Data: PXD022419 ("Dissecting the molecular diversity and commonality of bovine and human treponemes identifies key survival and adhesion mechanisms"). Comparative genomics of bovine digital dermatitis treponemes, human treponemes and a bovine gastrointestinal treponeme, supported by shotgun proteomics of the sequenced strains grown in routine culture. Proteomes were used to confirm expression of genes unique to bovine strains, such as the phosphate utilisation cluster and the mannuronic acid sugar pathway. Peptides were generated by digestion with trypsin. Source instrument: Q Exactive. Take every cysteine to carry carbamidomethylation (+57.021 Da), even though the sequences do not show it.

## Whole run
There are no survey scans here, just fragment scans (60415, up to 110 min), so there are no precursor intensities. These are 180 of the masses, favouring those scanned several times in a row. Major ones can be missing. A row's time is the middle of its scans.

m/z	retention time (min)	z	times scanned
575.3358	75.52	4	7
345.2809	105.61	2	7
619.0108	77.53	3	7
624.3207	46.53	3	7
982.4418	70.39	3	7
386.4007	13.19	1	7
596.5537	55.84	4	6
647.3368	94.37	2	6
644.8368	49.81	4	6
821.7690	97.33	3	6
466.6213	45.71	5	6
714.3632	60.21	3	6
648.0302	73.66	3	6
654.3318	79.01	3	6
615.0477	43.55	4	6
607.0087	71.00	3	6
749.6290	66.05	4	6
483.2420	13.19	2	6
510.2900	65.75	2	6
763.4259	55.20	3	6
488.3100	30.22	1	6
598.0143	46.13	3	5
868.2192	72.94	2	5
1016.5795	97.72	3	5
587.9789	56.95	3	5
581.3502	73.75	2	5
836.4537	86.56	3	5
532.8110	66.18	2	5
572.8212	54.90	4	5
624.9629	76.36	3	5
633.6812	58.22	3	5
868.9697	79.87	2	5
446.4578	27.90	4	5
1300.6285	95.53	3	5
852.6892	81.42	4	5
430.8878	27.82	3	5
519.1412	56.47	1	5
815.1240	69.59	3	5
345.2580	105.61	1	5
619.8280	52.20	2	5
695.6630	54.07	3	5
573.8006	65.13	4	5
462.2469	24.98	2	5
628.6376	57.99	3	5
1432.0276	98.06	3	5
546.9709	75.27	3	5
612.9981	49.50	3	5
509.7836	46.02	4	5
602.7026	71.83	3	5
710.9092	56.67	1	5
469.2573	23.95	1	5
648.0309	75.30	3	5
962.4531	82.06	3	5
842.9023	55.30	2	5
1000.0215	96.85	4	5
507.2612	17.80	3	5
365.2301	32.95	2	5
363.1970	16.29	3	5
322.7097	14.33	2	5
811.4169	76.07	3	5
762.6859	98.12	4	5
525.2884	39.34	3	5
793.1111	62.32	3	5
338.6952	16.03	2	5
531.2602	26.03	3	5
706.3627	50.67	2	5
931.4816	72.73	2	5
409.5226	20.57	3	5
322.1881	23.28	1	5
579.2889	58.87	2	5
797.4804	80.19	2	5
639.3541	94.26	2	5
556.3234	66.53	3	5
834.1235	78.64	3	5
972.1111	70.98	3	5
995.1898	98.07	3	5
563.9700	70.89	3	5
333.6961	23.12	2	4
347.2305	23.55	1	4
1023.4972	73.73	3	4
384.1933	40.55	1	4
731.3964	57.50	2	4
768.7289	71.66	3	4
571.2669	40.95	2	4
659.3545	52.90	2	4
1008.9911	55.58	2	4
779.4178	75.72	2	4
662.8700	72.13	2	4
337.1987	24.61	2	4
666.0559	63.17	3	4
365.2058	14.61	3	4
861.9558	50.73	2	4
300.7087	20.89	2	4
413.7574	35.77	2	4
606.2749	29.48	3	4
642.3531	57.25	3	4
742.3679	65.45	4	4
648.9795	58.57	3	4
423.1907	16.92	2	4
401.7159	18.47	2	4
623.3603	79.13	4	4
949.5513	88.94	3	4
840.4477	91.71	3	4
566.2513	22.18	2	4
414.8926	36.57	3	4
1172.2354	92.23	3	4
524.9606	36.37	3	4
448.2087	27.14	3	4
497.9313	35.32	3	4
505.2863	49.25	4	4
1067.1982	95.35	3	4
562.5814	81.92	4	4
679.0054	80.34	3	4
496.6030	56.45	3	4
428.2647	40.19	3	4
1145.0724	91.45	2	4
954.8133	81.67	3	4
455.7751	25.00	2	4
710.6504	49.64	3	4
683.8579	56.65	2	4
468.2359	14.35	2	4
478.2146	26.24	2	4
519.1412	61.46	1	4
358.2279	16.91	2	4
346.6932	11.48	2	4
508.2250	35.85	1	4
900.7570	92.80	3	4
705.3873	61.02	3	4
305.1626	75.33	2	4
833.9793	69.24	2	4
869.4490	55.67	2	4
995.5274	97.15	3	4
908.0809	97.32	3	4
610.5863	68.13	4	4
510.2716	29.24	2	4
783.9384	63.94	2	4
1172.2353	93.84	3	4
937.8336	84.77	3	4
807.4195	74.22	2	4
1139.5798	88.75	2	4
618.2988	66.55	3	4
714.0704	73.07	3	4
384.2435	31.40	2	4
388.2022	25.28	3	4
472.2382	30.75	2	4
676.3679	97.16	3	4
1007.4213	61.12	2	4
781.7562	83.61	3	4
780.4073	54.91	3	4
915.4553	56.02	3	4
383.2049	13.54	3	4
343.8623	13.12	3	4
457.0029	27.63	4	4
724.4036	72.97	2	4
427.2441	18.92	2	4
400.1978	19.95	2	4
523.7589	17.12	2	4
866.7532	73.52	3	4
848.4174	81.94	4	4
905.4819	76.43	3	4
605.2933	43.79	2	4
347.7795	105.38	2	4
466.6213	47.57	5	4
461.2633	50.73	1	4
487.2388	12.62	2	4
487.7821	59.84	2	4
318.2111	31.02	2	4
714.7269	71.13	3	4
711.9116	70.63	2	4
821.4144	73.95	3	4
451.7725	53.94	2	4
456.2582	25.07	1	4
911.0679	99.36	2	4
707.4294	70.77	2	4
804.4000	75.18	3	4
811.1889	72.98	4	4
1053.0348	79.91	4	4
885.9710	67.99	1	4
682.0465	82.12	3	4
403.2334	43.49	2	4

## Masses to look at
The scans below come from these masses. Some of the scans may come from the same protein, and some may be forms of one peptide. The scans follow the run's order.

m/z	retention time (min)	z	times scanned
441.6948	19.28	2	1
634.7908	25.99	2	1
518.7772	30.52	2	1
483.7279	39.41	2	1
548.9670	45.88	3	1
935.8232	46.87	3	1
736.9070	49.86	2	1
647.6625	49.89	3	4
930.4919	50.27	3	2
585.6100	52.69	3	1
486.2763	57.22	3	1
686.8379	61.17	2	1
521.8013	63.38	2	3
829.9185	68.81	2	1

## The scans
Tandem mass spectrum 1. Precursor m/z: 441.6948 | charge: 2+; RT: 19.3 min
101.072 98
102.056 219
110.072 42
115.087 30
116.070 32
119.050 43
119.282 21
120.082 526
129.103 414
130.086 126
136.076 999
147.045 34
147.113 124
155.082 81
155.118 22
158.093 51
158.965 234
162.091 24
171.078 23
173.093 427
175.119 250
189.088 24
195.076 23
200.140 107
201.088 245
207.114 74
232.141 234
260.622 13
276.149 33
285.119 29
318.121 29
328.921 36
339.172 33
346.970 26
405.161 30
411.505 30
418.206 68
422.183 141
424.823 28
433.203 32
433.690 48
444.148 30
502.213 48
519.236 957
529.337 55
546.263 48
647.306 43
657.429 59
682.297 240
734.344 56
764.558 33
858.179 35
Proposed peptide: AEYPSCR
Confidence: 95%
Assigned peaks: y1 at 175.119, y3 at 422.183, y4 at 519.236, y5 at 682.297, b2 at 201.088, y1-17 at 158.093, y2-17 at 318.121, y3-17 at 405.161, y4-17 at 502.213, a2 at 173.093, Imm-E at 102.056, Imm-Y at 136.076

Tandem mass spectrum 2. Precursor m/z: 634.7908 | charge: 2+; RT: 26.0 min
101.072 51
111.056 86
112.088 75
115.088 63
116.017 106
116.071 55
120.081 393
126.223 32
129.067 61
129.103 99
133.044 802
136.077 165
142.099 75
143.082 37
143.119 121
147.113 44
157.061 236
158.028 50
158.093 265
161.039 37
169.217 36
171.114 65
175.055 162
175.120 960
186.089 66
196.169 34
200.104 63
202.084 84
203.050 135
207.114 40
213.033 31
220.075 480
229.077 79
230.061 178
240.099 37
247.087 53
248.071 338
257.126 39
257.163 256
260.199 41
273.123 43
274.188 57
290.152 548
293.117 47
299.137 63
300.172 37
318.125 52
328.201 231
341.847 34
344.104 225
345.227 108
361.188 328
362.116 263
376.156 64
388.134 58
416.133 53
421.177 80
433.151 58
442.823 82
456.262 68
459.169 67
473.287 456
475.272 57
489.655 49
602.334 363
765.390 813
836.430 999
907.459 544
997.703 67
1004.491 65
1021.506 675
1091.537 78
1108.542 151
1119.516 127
Proposed peptide: CSNAAYEQAVR
Confidence: 99%
Assigned peaks: y1 at 175.120, y2 at 274.188, y3 at 345.227, y4 at 473.287, y5 at 602.334, y6 at 765.390, y7 at 836.430, y8 at 907.459, y9 at 1021.506, y10 at 1108.542, b2 at 248.071, b3 at 362.116, b4 at 433.151, y1-17 at 158.093, y2-17 at 257.163, y3-17 at 328.201, y4-17 at 456.262, y9-17 at 1004.491, b2-18 at 230.061, b3-18 at 344.104, a1 at 133.044, a2 at 220.075, internal-AA-28 at 115.088, internal-AA at 143.082, internal-AV-28 at 143.119, internal-AV at 171.114, internal-NA at 186.089, internal-QA at 200.104, internal-SN at 202.084, internal-NAA at 257.126, internal-SNA at 273.123, internal-YE at 293.117, internal-YEQ at 421.177, Imm-Q at 101.072, Imm-R-17 at 112.088, Imm-Y at 136.077

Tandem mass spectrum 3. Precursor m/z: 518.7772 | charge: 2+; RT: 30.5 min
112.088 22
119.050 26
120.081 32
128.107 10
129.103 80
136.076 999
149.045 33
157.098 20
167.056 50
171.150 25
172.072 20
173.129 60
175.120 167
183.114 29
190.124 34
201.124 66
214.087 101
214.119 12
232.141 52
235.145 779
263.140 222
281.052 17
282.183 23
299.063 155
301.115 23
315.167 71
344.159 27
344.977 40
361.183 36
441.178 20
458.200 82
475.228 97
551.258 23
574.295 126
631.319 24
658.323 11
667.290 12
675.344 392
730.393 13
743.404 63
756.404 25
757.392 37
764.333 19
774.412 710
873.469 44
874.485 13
Proposed peptide: YVVTVNGER
Confidence: 99%
Assigned peaks: y1 at 175.120, y3 at 361.183, y4 at 475.228, y5 at 574.295, y6 at 675.344, y7 at 774.412, b2 at 263.140, y3-17 at 344.159, y4-17 at 458.200, y6-17 at 658.323, y7-18 at 756.404, y7-17 at 757.392, a2 at 235.145, internal-NG at 172.072, internal-VT-28 at 173.129, internal-VT-18 at 183.114, internal-VT at 201.124, internal-VN at 214.119, internal-NGE at 301.115, internal-TVN at 315.167, Imm-R-17 at 112.088, Imm-Y at 136.076

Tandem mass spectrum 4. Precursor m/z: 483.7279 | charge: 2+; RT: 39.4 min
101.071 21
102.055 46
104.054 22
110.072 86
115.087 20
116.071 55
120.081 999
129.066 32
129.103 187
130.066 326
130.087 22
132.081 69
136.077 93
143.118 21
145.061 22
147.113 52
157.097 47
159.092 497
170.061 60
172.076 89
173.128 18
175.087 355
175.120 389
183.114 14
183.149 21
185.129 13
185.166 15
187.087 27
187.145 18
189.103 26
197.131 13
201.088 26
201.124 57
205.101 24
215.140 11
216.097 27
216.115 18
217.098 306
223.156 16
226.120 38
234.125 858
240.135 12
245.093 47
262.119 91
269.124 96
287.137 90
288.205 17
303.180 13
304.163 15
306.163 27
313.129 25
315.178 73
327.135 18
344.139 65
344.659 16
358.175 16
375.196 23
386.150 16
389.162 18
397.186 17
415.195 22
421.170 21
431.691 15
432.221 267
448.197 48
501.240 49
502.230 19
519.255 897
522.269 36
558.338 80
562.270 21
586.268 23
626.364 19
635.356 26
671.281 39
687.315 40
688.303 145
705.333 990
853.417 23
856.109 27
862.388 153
Proposed peptide: NFWSGAER
Confidence: 99%
Assigned peaks: y1 at 175.120, y2 at 304.163, y3 at 375.196, y4 at 432.221, y5 at 519.255, y6 at 705.333, b2 at 262.119, b3 at 448.197, y2-17 at 287.137, y3-17 at 358.175, y4-17 at 415.195, y5-18 at 501.240, y5-17 at 502.230, y6-18 at 687.315, y6-17 at 688.303, y6-17^2 at 344.659, b2-17 at 245.093, a2 at 234.125, internal-GA-28 at 101.071, internal-GA at 129.066, internal-SG at 145.061, internal-AE at 201.088, internal-SGA at 216.097, Imm-E at 102.055, Imm-F at 120.081, Imm-W at 159.092

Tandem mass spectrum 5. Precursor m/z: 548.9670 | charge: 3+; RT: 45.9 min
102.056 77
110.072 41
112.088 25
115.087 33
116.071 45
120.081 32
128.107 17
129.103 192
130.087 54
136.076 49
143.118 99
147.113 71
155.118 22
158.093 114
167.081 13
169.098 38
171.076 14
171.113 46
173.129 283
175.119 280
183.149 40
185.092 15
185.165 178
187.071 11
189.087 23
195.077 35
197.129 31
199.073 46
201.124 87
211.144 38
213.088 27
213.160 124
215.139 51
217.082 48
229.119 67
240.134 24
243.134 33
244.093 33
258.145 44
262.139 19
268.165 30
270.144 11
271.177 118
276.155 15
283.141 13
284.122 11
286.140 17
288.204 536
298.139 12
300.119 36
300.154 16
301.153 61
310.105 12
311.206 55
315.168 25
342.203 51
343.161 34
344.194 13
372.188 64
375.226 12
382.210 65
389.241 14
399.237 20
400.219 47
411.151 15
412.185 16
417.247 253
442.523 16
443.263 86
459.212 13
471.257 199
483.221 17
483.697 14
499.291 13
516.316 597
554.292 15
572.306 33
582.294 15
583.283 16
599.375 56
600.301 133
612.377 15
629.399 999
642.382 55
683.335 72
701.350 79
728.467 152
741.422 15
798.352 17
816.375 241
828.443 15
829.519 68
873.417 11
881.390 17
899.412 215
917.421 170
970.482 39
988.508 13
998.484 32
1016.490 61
Proposed peptide: KGDAVETDTVLVEIR
Confidence: 99%
Assigned peaks: y1 at 175.119, y2 at 288.204, y3 at 417.247, y4 at 516.316, y5 at 629.399, y6 at 728.467, y7 at 829.519, b3 at 301.153, b4 at 372.188, b5 at 471.257, b6 at 600.301, b7 at 701.350, b8 at 816.375, b9 at 917.421, b9^2 at 459.212, b10 at 1016.490, y1-17 at 158.093, y2-17 at 271.177, y3-18 at 399.237, y3-17 at 400.219, y4-17 at 499.291, y5-17 at 612.377, b2-17 at 169.098, b3-18 at 283.141, b3-17 at 284.122, b6-18 at 582.294, b7-18 at 683.335, b9-18 at 899.412, b10-18 at 998.484, a4 at 344.194, a5 at 443.263, a6 at 572.306, internal-AV-28 at 143.118, internal-AV at 171.113, internal-TV-28 at 173.129, internal-VL-28 at 185.165, internal-DA at 187.071, internal-TD-28 at 189.087, internal-TD-18 at 199.073, internal-TV at 201.124, internal-VL at 213.160, internal-EI-28 at 215.139, internal-TD at 217.082, internal-VE at 229.119, internal-EI at 243.134, internal-GDA at 244.093, internal-DAV at 286.140, internal-AVE at 300.154, internal-LVE at 342.203, internal-GDAV at 343.161, Imm-E at 102.056, Imm-R-17 at 112.088

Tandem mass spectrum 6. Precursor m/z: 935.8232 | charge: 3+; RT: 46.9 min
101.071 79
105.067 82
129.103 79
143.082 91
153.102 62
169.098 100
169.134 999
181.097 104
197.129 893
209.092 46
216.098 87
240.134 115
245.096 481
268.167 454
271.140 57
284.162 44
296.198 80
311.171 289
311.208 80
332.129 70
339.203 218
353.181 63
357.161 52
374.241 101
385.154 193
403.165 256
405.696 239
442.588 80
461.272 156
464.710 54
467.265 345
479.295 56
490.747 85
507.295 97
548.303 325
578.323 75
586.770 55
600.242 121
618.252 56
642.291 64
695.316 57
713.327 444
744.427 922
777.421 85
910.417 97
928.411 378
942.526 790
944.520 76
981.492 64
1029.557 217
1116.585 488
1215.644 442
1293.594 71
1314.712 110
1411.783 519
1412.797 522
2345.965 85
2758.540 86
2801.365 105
Proposed peptide: SQPM[Oxidation]SAPAAAPVAAQPVVSSPTPVSSGGLK
Confidence: 90%
Assigned peaks: y4 at 374.241, y5 at 461.272, y6 at 548.303, y8 at 744.427, y10 at 942.526, y11 at 1029.557, y12 at 1116.585, y13 at 1215.644, y14 at 1314.712, y15 at 1411.783, b2 at 216.098, b6 at 618.252, b10 at 928.411, y1-18 at 129.103, b6-18 at 600.242, b10-18 at 910.417, internal-APA at 240.134, internal-APV at 268.167, internal-AAQ at 271.140, internal-PVS at 284.162, internal-PVV at 296.198, internal-APAA at 311.171, internal-PM[Oxidation]S at 332.129, internal-AAPV at 339.203, internal-PM[Oxidation]SA at 403.165, internal-PAAAPV at 507.295, Imm-Q at 101.071, y15 isotope at 1412.797

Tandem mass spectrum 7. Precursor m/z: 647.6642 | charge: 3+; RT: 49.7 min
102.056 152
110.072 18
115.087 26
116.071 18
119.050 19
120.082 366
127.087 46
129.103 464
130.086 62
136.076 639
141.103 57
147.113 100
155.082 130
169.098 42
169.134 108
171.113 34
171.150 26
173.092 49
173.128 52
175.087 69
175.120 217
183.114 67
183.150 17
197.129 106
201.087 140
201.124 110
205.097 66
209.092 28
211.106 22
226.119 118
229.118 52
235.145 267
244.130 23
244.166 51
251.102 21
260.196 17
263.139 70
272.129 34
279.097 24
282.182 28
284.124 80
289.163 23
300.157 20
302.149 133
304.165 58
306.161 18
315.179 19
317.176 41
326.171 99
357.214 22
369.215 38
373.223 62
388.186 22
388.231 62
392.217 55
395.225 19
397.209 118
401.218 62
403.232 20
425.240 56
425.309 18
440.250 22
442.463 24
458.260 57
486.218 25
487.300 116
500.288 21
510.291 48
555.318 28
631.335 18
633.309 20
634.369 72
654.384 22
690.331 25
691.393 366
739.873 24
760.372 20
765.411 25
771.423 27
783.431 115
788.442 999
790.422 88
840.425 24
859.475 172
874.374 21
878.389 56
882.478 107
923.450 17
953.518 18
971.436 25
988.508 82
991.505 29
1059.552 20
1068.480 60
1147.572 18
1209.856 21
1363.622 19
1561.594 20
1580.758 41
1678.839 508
Relative to scan 3, this peptide measures about 904.43 Da heavier. Recurring here: scan 3's b2 and y1. Moved by the same mass: scan 3's y7 to 1678.839 (y14 here).
Proposed peptide: YVVTVNGERYEVEVER
Confidence: 99%
Assigned peaks: y1 at 175.120, y2 at 304.165, y3 at 403.232, y5 at 631.335, y6 at 760.372, y7 at 923.450, y10^2 at 633.309, y11^2 at 690.331, y12^2 at 739.873, y14 at 1678.839, b2 at 263.139, a2 at 235.145, Imm-E at 102.056, Imm-Y at 136.076
Probable second peptide in the scan: LDKTPVEVAEAPGFVVNR (3+), giving b2 at 229.118, y2 at 289.163, b3 at 357.214, y3 at 388.231, b4 at 458.260, y4 at 487.300, b5 at 555.318, y5 at 634.369, b6 at 654.384, y6 at 691.393, b7 at 783.431, y7 at 788.442, y8 at 859.475, y10 at 1059.552

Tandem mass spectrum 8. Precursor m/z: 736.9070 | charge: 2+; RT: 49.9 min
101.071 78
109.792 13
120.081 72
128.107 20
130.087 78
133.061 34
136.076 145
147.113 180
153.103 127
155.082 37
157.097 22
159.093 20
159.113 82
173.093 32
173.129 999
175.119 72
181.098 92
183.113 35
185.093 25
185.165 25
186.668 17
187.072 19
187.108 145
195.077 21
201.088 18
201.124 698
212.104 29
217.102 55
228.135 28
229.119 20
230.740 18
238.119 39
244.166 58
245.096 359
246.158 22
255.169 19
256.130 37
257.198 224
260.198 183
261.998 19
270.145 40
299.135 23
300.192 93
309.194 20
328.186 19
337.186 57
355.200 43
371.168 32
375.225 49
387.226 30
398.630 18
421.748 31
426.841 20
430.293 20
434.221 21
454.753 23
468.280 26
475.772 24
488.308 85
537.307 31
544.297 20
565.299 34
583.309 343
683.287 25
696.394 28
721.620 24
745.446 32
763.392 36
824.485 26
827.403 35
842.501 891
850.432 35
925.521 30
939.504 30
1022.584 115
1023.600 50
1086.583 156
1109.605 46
Proposed peptide: TVVSPM[Oxidation]PGTVLDIK
Confidence: 99%
Assigned peaks: y1 at 147.113, y2 at 260.198, y3 at 375.225, y4 at 488.308, y7 at 745.446, y8 at 842.501, y8^2 at 421.748, y10 at 1086.583, b2 at 201.124, b3 at 300.192, b4 at 387.226, y1-17 at 130.087, y8-18 at 824.485, y10-64 at 1022.584, b2-18 at 183.113, a2 at 173.129, internal-PG at 155.082, internal-SP-28 at 157.097, internal-VS-28 at 159.113, internal-SP at 185.093, internal-VS at 187.108, internal-PM[Oxidation]-28 at 217.102, internal-LD at 229.119, internal-PGT-18 at 238.119, internal-PM[Oxidation] at 245.096, internal-PGT at 256.130, internal-VLD at 328.186, internal-PGTV at 355.200, internal-PGTVL at 468.280, internal-PGTVLD at 583.309

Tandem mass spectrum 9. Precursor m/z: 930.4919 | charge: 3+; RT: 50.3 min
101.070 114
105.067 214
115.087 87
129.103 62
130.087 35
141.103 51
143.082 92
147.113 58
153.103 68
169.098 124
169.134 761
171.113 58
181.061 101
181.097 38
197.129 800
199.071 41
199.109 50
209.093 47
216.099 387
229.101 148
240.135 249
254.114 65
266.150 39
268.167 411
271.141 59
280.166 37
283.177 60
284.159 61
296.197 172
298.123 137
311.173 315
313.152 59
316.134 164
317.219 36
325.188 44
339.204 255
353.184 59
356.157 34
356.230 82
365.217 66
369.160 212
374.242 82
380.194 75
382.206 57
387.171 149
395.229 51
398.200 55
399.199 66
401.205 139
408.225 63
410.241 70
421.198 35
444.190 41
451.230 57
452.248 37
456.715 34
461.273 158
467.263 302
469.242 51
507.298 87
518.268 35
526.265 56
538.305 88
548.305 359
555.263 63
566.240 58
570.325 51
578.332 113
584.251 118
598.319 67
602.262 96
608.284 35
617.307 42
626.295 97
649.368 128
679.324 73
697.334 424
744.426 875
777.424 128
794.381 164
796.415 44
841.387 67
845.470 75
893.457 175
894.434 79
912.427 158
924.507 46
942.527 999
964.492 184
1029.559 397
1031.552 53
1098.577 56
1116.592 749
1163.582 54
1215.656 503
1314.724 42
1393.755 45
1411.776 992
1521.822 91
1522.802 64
Compared with scan 6, this peptide measures about 15.99 Da lighter. Shared peaks include that scan's y6, y8, y10, y11, y12, y13, y14 and y15. Shifted by that mass: that scan's b6 to 602.262, b10 to 912.427.
Proposed peptide: SQPMSAPAAAPVAAQPVVSSPTPVSSGGLK
Confidence: 99%
Assigned peaks: y1 at 147.113, y3 at 317.219, y4 at 374.242, y5 at 461.273, y6 at 548.305, y8 at 744.426, y9 at 845.470, y10 at 942.527, y11 at 1029.559, y12 at 1116.592, y13 at 1215.656, y14 at 1314.724, y15 at 1411.776, b2 at 216.099, b3 at 313.152, b4 at 444.190, b6 at 602.262, b9 at 841.387, b10 at 912.427, y1-18 at 129.103, y1-17 at 130.087, y4-18 at 356.230, y12-18 at 1098.577, y16-18 at 1521.822, y16-17 at 1522.802, b2-17 at 199.071, b6-18 at 584.251, internal-AA-28 at 115.087, internal-AP-28 at 141.103, internal-AA at 143.082, internal-AP at 169.098, internal-PV-28 at 169.134, internal-VA at 171.113, internal-PT-18 at 181.097, internal-PV at 197.129, internal-PT at 199.109, internal-PM at 229.101, internal-APA at 240.135, internal-PVS-18 at 266.150, internal-APV at 268.167, internal-AAQ at 271.141, internal-PVS at 284.159, internal-PVV at 296.197, internal-PMS-18 at 298.123, internal-APAA at 311.173, internal-PMS at 316.134, internal-QPV at 325.188, internal-AAPV at 339.204, internal-PMSA at 387.171, internal-PTPV at 395.229, internal-PAAAP at 408.225, internal-PVAAQ at 467.263, internal-PMSAPA at 555.263, Imm-Q at 101.070

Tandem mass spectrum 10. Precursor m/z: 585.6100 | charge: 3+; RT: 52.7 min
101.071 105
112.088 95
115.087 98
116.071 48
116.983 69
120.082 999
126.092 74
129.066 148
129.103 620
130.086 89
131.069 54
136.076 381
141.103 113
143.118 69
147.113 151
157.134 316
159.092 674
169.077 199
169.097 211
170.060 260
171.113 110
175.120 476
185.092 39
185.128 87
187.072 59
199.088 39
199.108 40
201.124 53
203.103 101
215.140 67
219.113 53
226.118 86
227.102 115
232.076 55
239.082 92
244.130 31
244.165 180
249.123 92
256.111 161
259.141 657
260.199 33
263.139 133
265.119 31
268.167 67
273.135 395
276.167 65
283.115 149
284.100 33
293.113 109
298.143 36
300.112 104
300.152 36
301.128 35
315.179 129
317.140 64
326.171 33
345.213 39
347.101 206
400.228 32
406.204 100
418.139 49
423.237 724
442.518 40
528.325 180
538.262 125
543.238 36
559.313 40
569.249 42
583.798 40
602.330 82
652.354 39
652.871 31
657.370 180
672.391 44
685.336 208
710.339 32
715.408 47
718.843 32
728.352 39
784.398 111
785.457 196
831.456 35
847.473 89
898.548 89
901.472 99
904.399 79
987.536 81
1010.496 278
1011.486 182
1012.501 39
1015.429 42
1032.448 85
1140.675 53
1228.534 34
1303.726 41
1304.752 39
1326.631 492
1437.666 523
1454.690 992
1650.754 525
Proposed peptide: NWQCRPEVFDFTR
Confidence: 99%
Assigned peaks: y1 at 175.120, y2 at 276.167, y3 at 423.237, y4 at 538.262, y5 at 685.336, y6 at 784.398, y8 at 1010.496, y9^2 at 583.798, y10 at 1326.631, y11 at 1454.690, b2 at 301.128, y2-17 at 259.141, y3-17 at 406.204, y11-17 at 1437.666, y11-18^2 at 718.843, b2-18 at 283.115, b2-17 at 284.100, a2 at 273.135, internal-PE-28 at 199.108, internal-PE at 227.102, internal-FT at 249.123, internal-CR at 317.140, internal-PEV at 326.171, internal-CRPE at 543.238, Imm-Q at 101.071, Imm-R-17 at 112.088, Imm-F at 120.082, Imm-W at 159.092
Probable second peptide in the scan: AIDSILDVTPK (2+), giving y1 at 147.113, b2 at 185.128, y2 at 244.165, y3 at 345.213, y5 at 559.313, y6 at 672.391, y9 at 987.536

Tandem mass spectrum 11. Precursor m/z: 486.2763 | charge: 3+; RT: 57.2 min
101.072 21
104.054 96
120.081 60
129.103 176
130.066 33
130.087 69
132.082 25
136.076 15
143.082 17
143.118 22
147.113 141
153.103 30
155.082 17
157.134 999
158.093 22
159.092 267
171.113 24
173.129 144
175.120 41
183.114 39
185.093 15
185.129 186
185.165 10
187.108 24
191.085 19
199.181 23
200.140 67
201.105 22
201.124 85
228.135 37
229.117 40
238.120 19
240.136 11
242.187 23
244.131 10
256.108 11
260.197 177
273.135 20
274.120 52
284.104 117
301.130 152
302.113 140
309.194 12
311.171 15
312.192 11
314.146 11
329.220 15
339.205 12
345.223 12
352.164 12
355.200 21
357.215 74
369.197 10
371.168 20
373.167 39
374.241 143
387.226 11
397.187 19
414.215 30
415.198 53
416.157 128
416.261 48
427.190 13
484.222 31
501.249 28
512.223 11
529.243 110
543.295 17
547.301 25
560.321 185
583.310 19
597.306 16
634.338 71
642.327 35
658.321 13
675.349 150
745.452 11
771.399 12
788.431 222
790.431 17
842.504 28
Relative to scan 8, the neutral mass is about 15.99 Da lighter. Shared peaks include that scan's b2, b4, y1, y2, y7 and y8.
Proposed peptide: TVVSPMPGTVLDIK
Confidence: 90%
Assigned peaks: y1 at 147.113, y2 at 260.197, y7 at 745.452, y8 at 842.504, b2 at 201.124, b4 at 387.226, y1-18 at 129.103, y1-17 at 130.087, y2-18 at 242.187, y3-18 at 357.215, b2-18 at 183.114, b6-18 at 597.306, a2 at 173.129, Imm-M at 104.054
Probable second peptide in the scan: AILDWNLK (2+), giving b2 at 185.129, y3 at 374.241, y4 at 560.321, y5 at 675.349, y6 at 788.431

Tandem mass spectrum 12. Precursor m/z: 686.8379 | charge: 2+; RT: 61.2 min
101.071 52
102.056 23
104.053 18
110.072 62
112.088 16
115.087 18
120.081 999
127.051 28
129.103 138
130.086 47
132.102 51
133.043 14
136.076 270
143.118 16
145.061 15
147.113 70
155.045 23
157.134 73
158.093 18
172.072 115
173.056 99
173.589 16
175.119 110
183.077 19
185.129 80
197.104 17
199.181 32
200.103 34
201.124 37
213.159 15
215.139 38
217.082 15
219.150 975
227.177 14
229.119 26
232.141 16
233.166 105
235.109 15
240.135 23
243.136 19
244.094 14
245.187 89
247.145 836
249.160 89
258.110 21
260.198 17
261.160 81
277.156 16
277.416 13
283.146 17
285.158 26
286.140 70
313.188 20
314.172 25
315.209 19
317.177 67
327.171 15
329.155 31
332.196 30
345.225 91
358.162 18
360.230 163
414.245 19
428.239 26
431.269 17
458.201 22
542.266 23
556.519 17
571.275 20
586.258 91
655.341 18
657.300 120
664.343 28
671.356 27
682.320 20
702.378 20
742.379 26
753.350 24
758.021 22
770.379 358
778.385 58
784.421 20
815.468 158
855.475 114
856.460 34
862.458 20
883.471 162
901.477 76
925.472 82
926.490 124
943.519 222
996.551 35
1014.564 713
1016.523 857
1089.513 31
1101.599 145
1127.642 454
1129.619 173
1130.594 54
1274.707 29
Proposed peptide: GNIYFNGFDIGR
Confidence: 98%
Assigned peaks: y1 at 175.119, y2 at 232.141, y3 at 345.225, y6 at 664.343, y7 at 778.385, b2 at 172.072, b3 at 285.158, y1-17 at 158.093, b2-17 at 155.045, Imm-R-17 at 112.088, Imm-F at 120.081, Imm-Y at 136.076
Probable second peptide in the scan: VFLAQEGRDIIL (2+), giving y1 at 132.102, y2 at 245.187, b2 at 247.145, b3 at 360.230, b4 at 431.269, y7 at 815.468, y8 at 943.519, y9 at 1014.564, b9 at 1016.523, y10 at 1127.642, y11 at 1274.707

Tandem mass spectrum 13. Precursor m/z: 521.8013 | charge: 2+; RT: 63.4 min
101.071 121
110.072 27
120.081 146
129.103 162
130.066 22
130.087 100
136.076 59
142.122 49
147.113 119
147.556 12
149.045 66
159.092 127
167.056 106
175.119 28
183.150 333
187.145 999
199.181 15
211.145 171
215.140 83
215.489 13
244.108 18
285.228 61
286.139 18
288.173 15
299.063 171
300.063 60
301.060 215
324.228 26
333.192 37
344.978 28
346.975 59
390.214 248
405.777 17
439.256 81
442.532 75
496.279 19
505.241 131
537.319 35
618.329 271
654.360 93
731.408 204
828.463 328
Proposed peptide: TLPLLDGWK
Confidence: 99%
Assigned peaks: y1 at 147.113, y2 at 333.192, y3 at 390.214, y4 at 505.241, y5 at 618.329, y6 at 731.408, y7 at 828.463, b2 at 215.140, y1-18 at 129.103, y1-17 at 130.087, a2 at 187.145, internal-LP-28 at 183.150, internal-LP at 211.145, internal-GW at 244.108, internal-LDG at 286.139, internal-LPL at 324.228, internal-PLLD at 439.256, internal-PLLDG at 496.279, Imm-W at 159.092

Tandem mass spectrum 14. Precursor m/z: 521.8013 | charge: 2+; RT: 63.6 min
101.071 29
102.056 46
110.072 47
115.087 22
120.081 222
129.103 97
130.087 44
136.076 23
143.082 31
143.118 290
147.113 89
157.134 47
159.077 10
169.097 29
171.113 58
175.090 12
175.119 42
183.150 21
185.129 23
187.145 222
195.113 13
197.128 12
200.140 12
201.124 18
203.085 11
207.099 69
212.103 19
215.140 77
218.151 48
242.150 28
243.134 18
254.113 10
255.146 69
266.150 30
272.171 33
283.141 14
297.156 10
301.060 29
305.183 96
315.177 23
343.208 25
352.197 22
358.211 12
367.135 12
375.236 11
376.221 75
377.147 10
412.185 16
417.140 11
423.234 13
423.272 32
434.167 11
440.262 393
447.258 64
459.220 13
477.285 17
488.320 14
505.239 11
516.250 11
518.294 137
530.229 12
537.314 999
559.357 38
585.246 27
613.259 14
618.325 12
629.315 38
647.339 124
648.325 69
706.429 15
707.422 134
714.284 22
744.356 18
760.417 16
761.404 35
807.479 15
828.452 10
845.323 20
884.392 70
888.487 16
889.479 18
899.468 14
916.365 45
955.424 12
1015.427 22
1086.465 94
The same precursor as scan 13 and at about the same time. The peaks in common include that scan's b2, y1, y4, y5 and y7.
Proposed peptide: TLPLLDGWK
Confidence: 90%
Assigned peaks: y1 at 147.113, y4 at 505.239, y5 at 618.325, y7 at 828.452, b2 at 215.140, y1-18 at 129.103, y1-17 at 130.087, b2-18 at 197.128, a2 at 187.145
Probable second peptide in the scan: GIFAHNDEMALGAIEAAASAK (4+), giving b2 at 171.113, y2 at 218.151, y3 at 305.183, y4 at 376.221, y5 at 447.258, y6 at 518.294, y7 at 647.339, y8 at 760.417, b8 at 884.392, b9 at 1015.427, b10 at 1086.465

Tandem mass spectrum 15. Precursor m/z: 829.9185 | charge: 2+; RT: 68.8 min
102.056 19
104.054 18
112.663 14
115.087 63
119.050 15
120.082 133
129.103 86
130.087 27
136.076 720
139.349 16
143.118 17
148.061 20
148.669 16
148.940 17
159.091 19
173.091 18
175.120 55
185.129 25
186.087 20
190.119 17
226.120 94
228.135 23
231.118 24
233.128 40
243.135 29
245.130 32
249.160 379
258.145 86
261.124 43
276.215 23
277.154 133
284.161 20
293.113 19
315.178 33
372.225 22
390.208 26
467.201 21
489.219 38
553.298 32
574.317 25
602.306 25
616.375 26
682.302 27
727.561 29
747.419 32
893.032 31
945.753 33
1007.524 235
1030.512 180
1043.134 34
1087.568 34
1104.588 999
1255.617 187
Proposed peptide: YLYDPPYMLITGGR
Confidence: 99%
Assigned peaks: y1 at 175.120, y4 at 390.208, y6 at 616.375, y7 at 747.419, y9 at 1007.524, y10 at 1104.588, b2 at 277.154, y10-17 at 1087.568, a2 at 249.160, internal-PY-28 at 233.128, internal-ML at 245.130, internal-PY at 261.124, internal-PPYM at 489.219, Imm-M at 104.054, Imm-Y at 136.076

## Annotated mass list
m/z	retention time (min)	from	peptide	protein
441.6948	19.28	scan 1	AEYPSCR	Beta-galactosidase (A0AAE6M6U5)
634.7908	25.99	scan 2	CSNAAYEQAVR	Beta-galactosidase (A0AAE6M6U5)
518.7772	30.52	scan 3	YVVTVNGER	gcdC
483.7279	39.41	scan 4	NFWSGAER	Beta-galactosidase (A0AAE6M6U5)
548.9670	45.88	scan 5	KGDAVETDTVLVEIR	gcdC
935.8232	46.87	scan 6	SQPM[Oxidation]SAPAAAPVAAQPVVSSPTPVSSGGLK	gcdC
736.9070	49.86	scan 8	TVVSPM[Oxidation]PGTVLDIK	gcdC
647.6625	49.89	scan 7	YVVTVNGERYEVEVER	gcdC
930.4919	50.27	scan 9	SQPMSAPAAAPVAAQPVVSSPTPVSSGGLK	gcdC
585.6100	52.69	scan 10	NWQCRPEVFDFTR	Beta-galactosidase (A0AAE6M6U5)
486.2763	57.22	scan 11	TVVSPMPGTVLDIK	gcdC
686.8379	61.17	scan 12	GNIYFNGFDIGR	Beta-galactosidase (A0AAE6M6U5)
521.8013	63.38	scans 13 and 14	TLPLLDGWK	Beta-galactosidase (A0AAE6M6U5)
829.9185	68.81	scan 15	YLYDPPYMLITGGR	Carbohydrate ABC transporter substrate-binding protein (A0AAE6M941)

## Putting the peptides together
- Scans 1, 2, 4, 10, 12, 13 and 14: 6 peptides of Beta-galactosidase (FUT82_03080, A0AAE6M6U5, Treponema phagedenis). These scans cover residues 126-136, 208-215, 353-359, 514-526, 634-642 and 810-821 of its 866 residues.
- Scans 3, 5, 6, 7, 8, 9 and 11: 5 peptides of Biotin/lipoyl-binding protein (gcdC, A0A0B7GRN3, Treponema phagedenis). These scans cover residues 3-18, 37-80 and 120-134 of its 134 residues.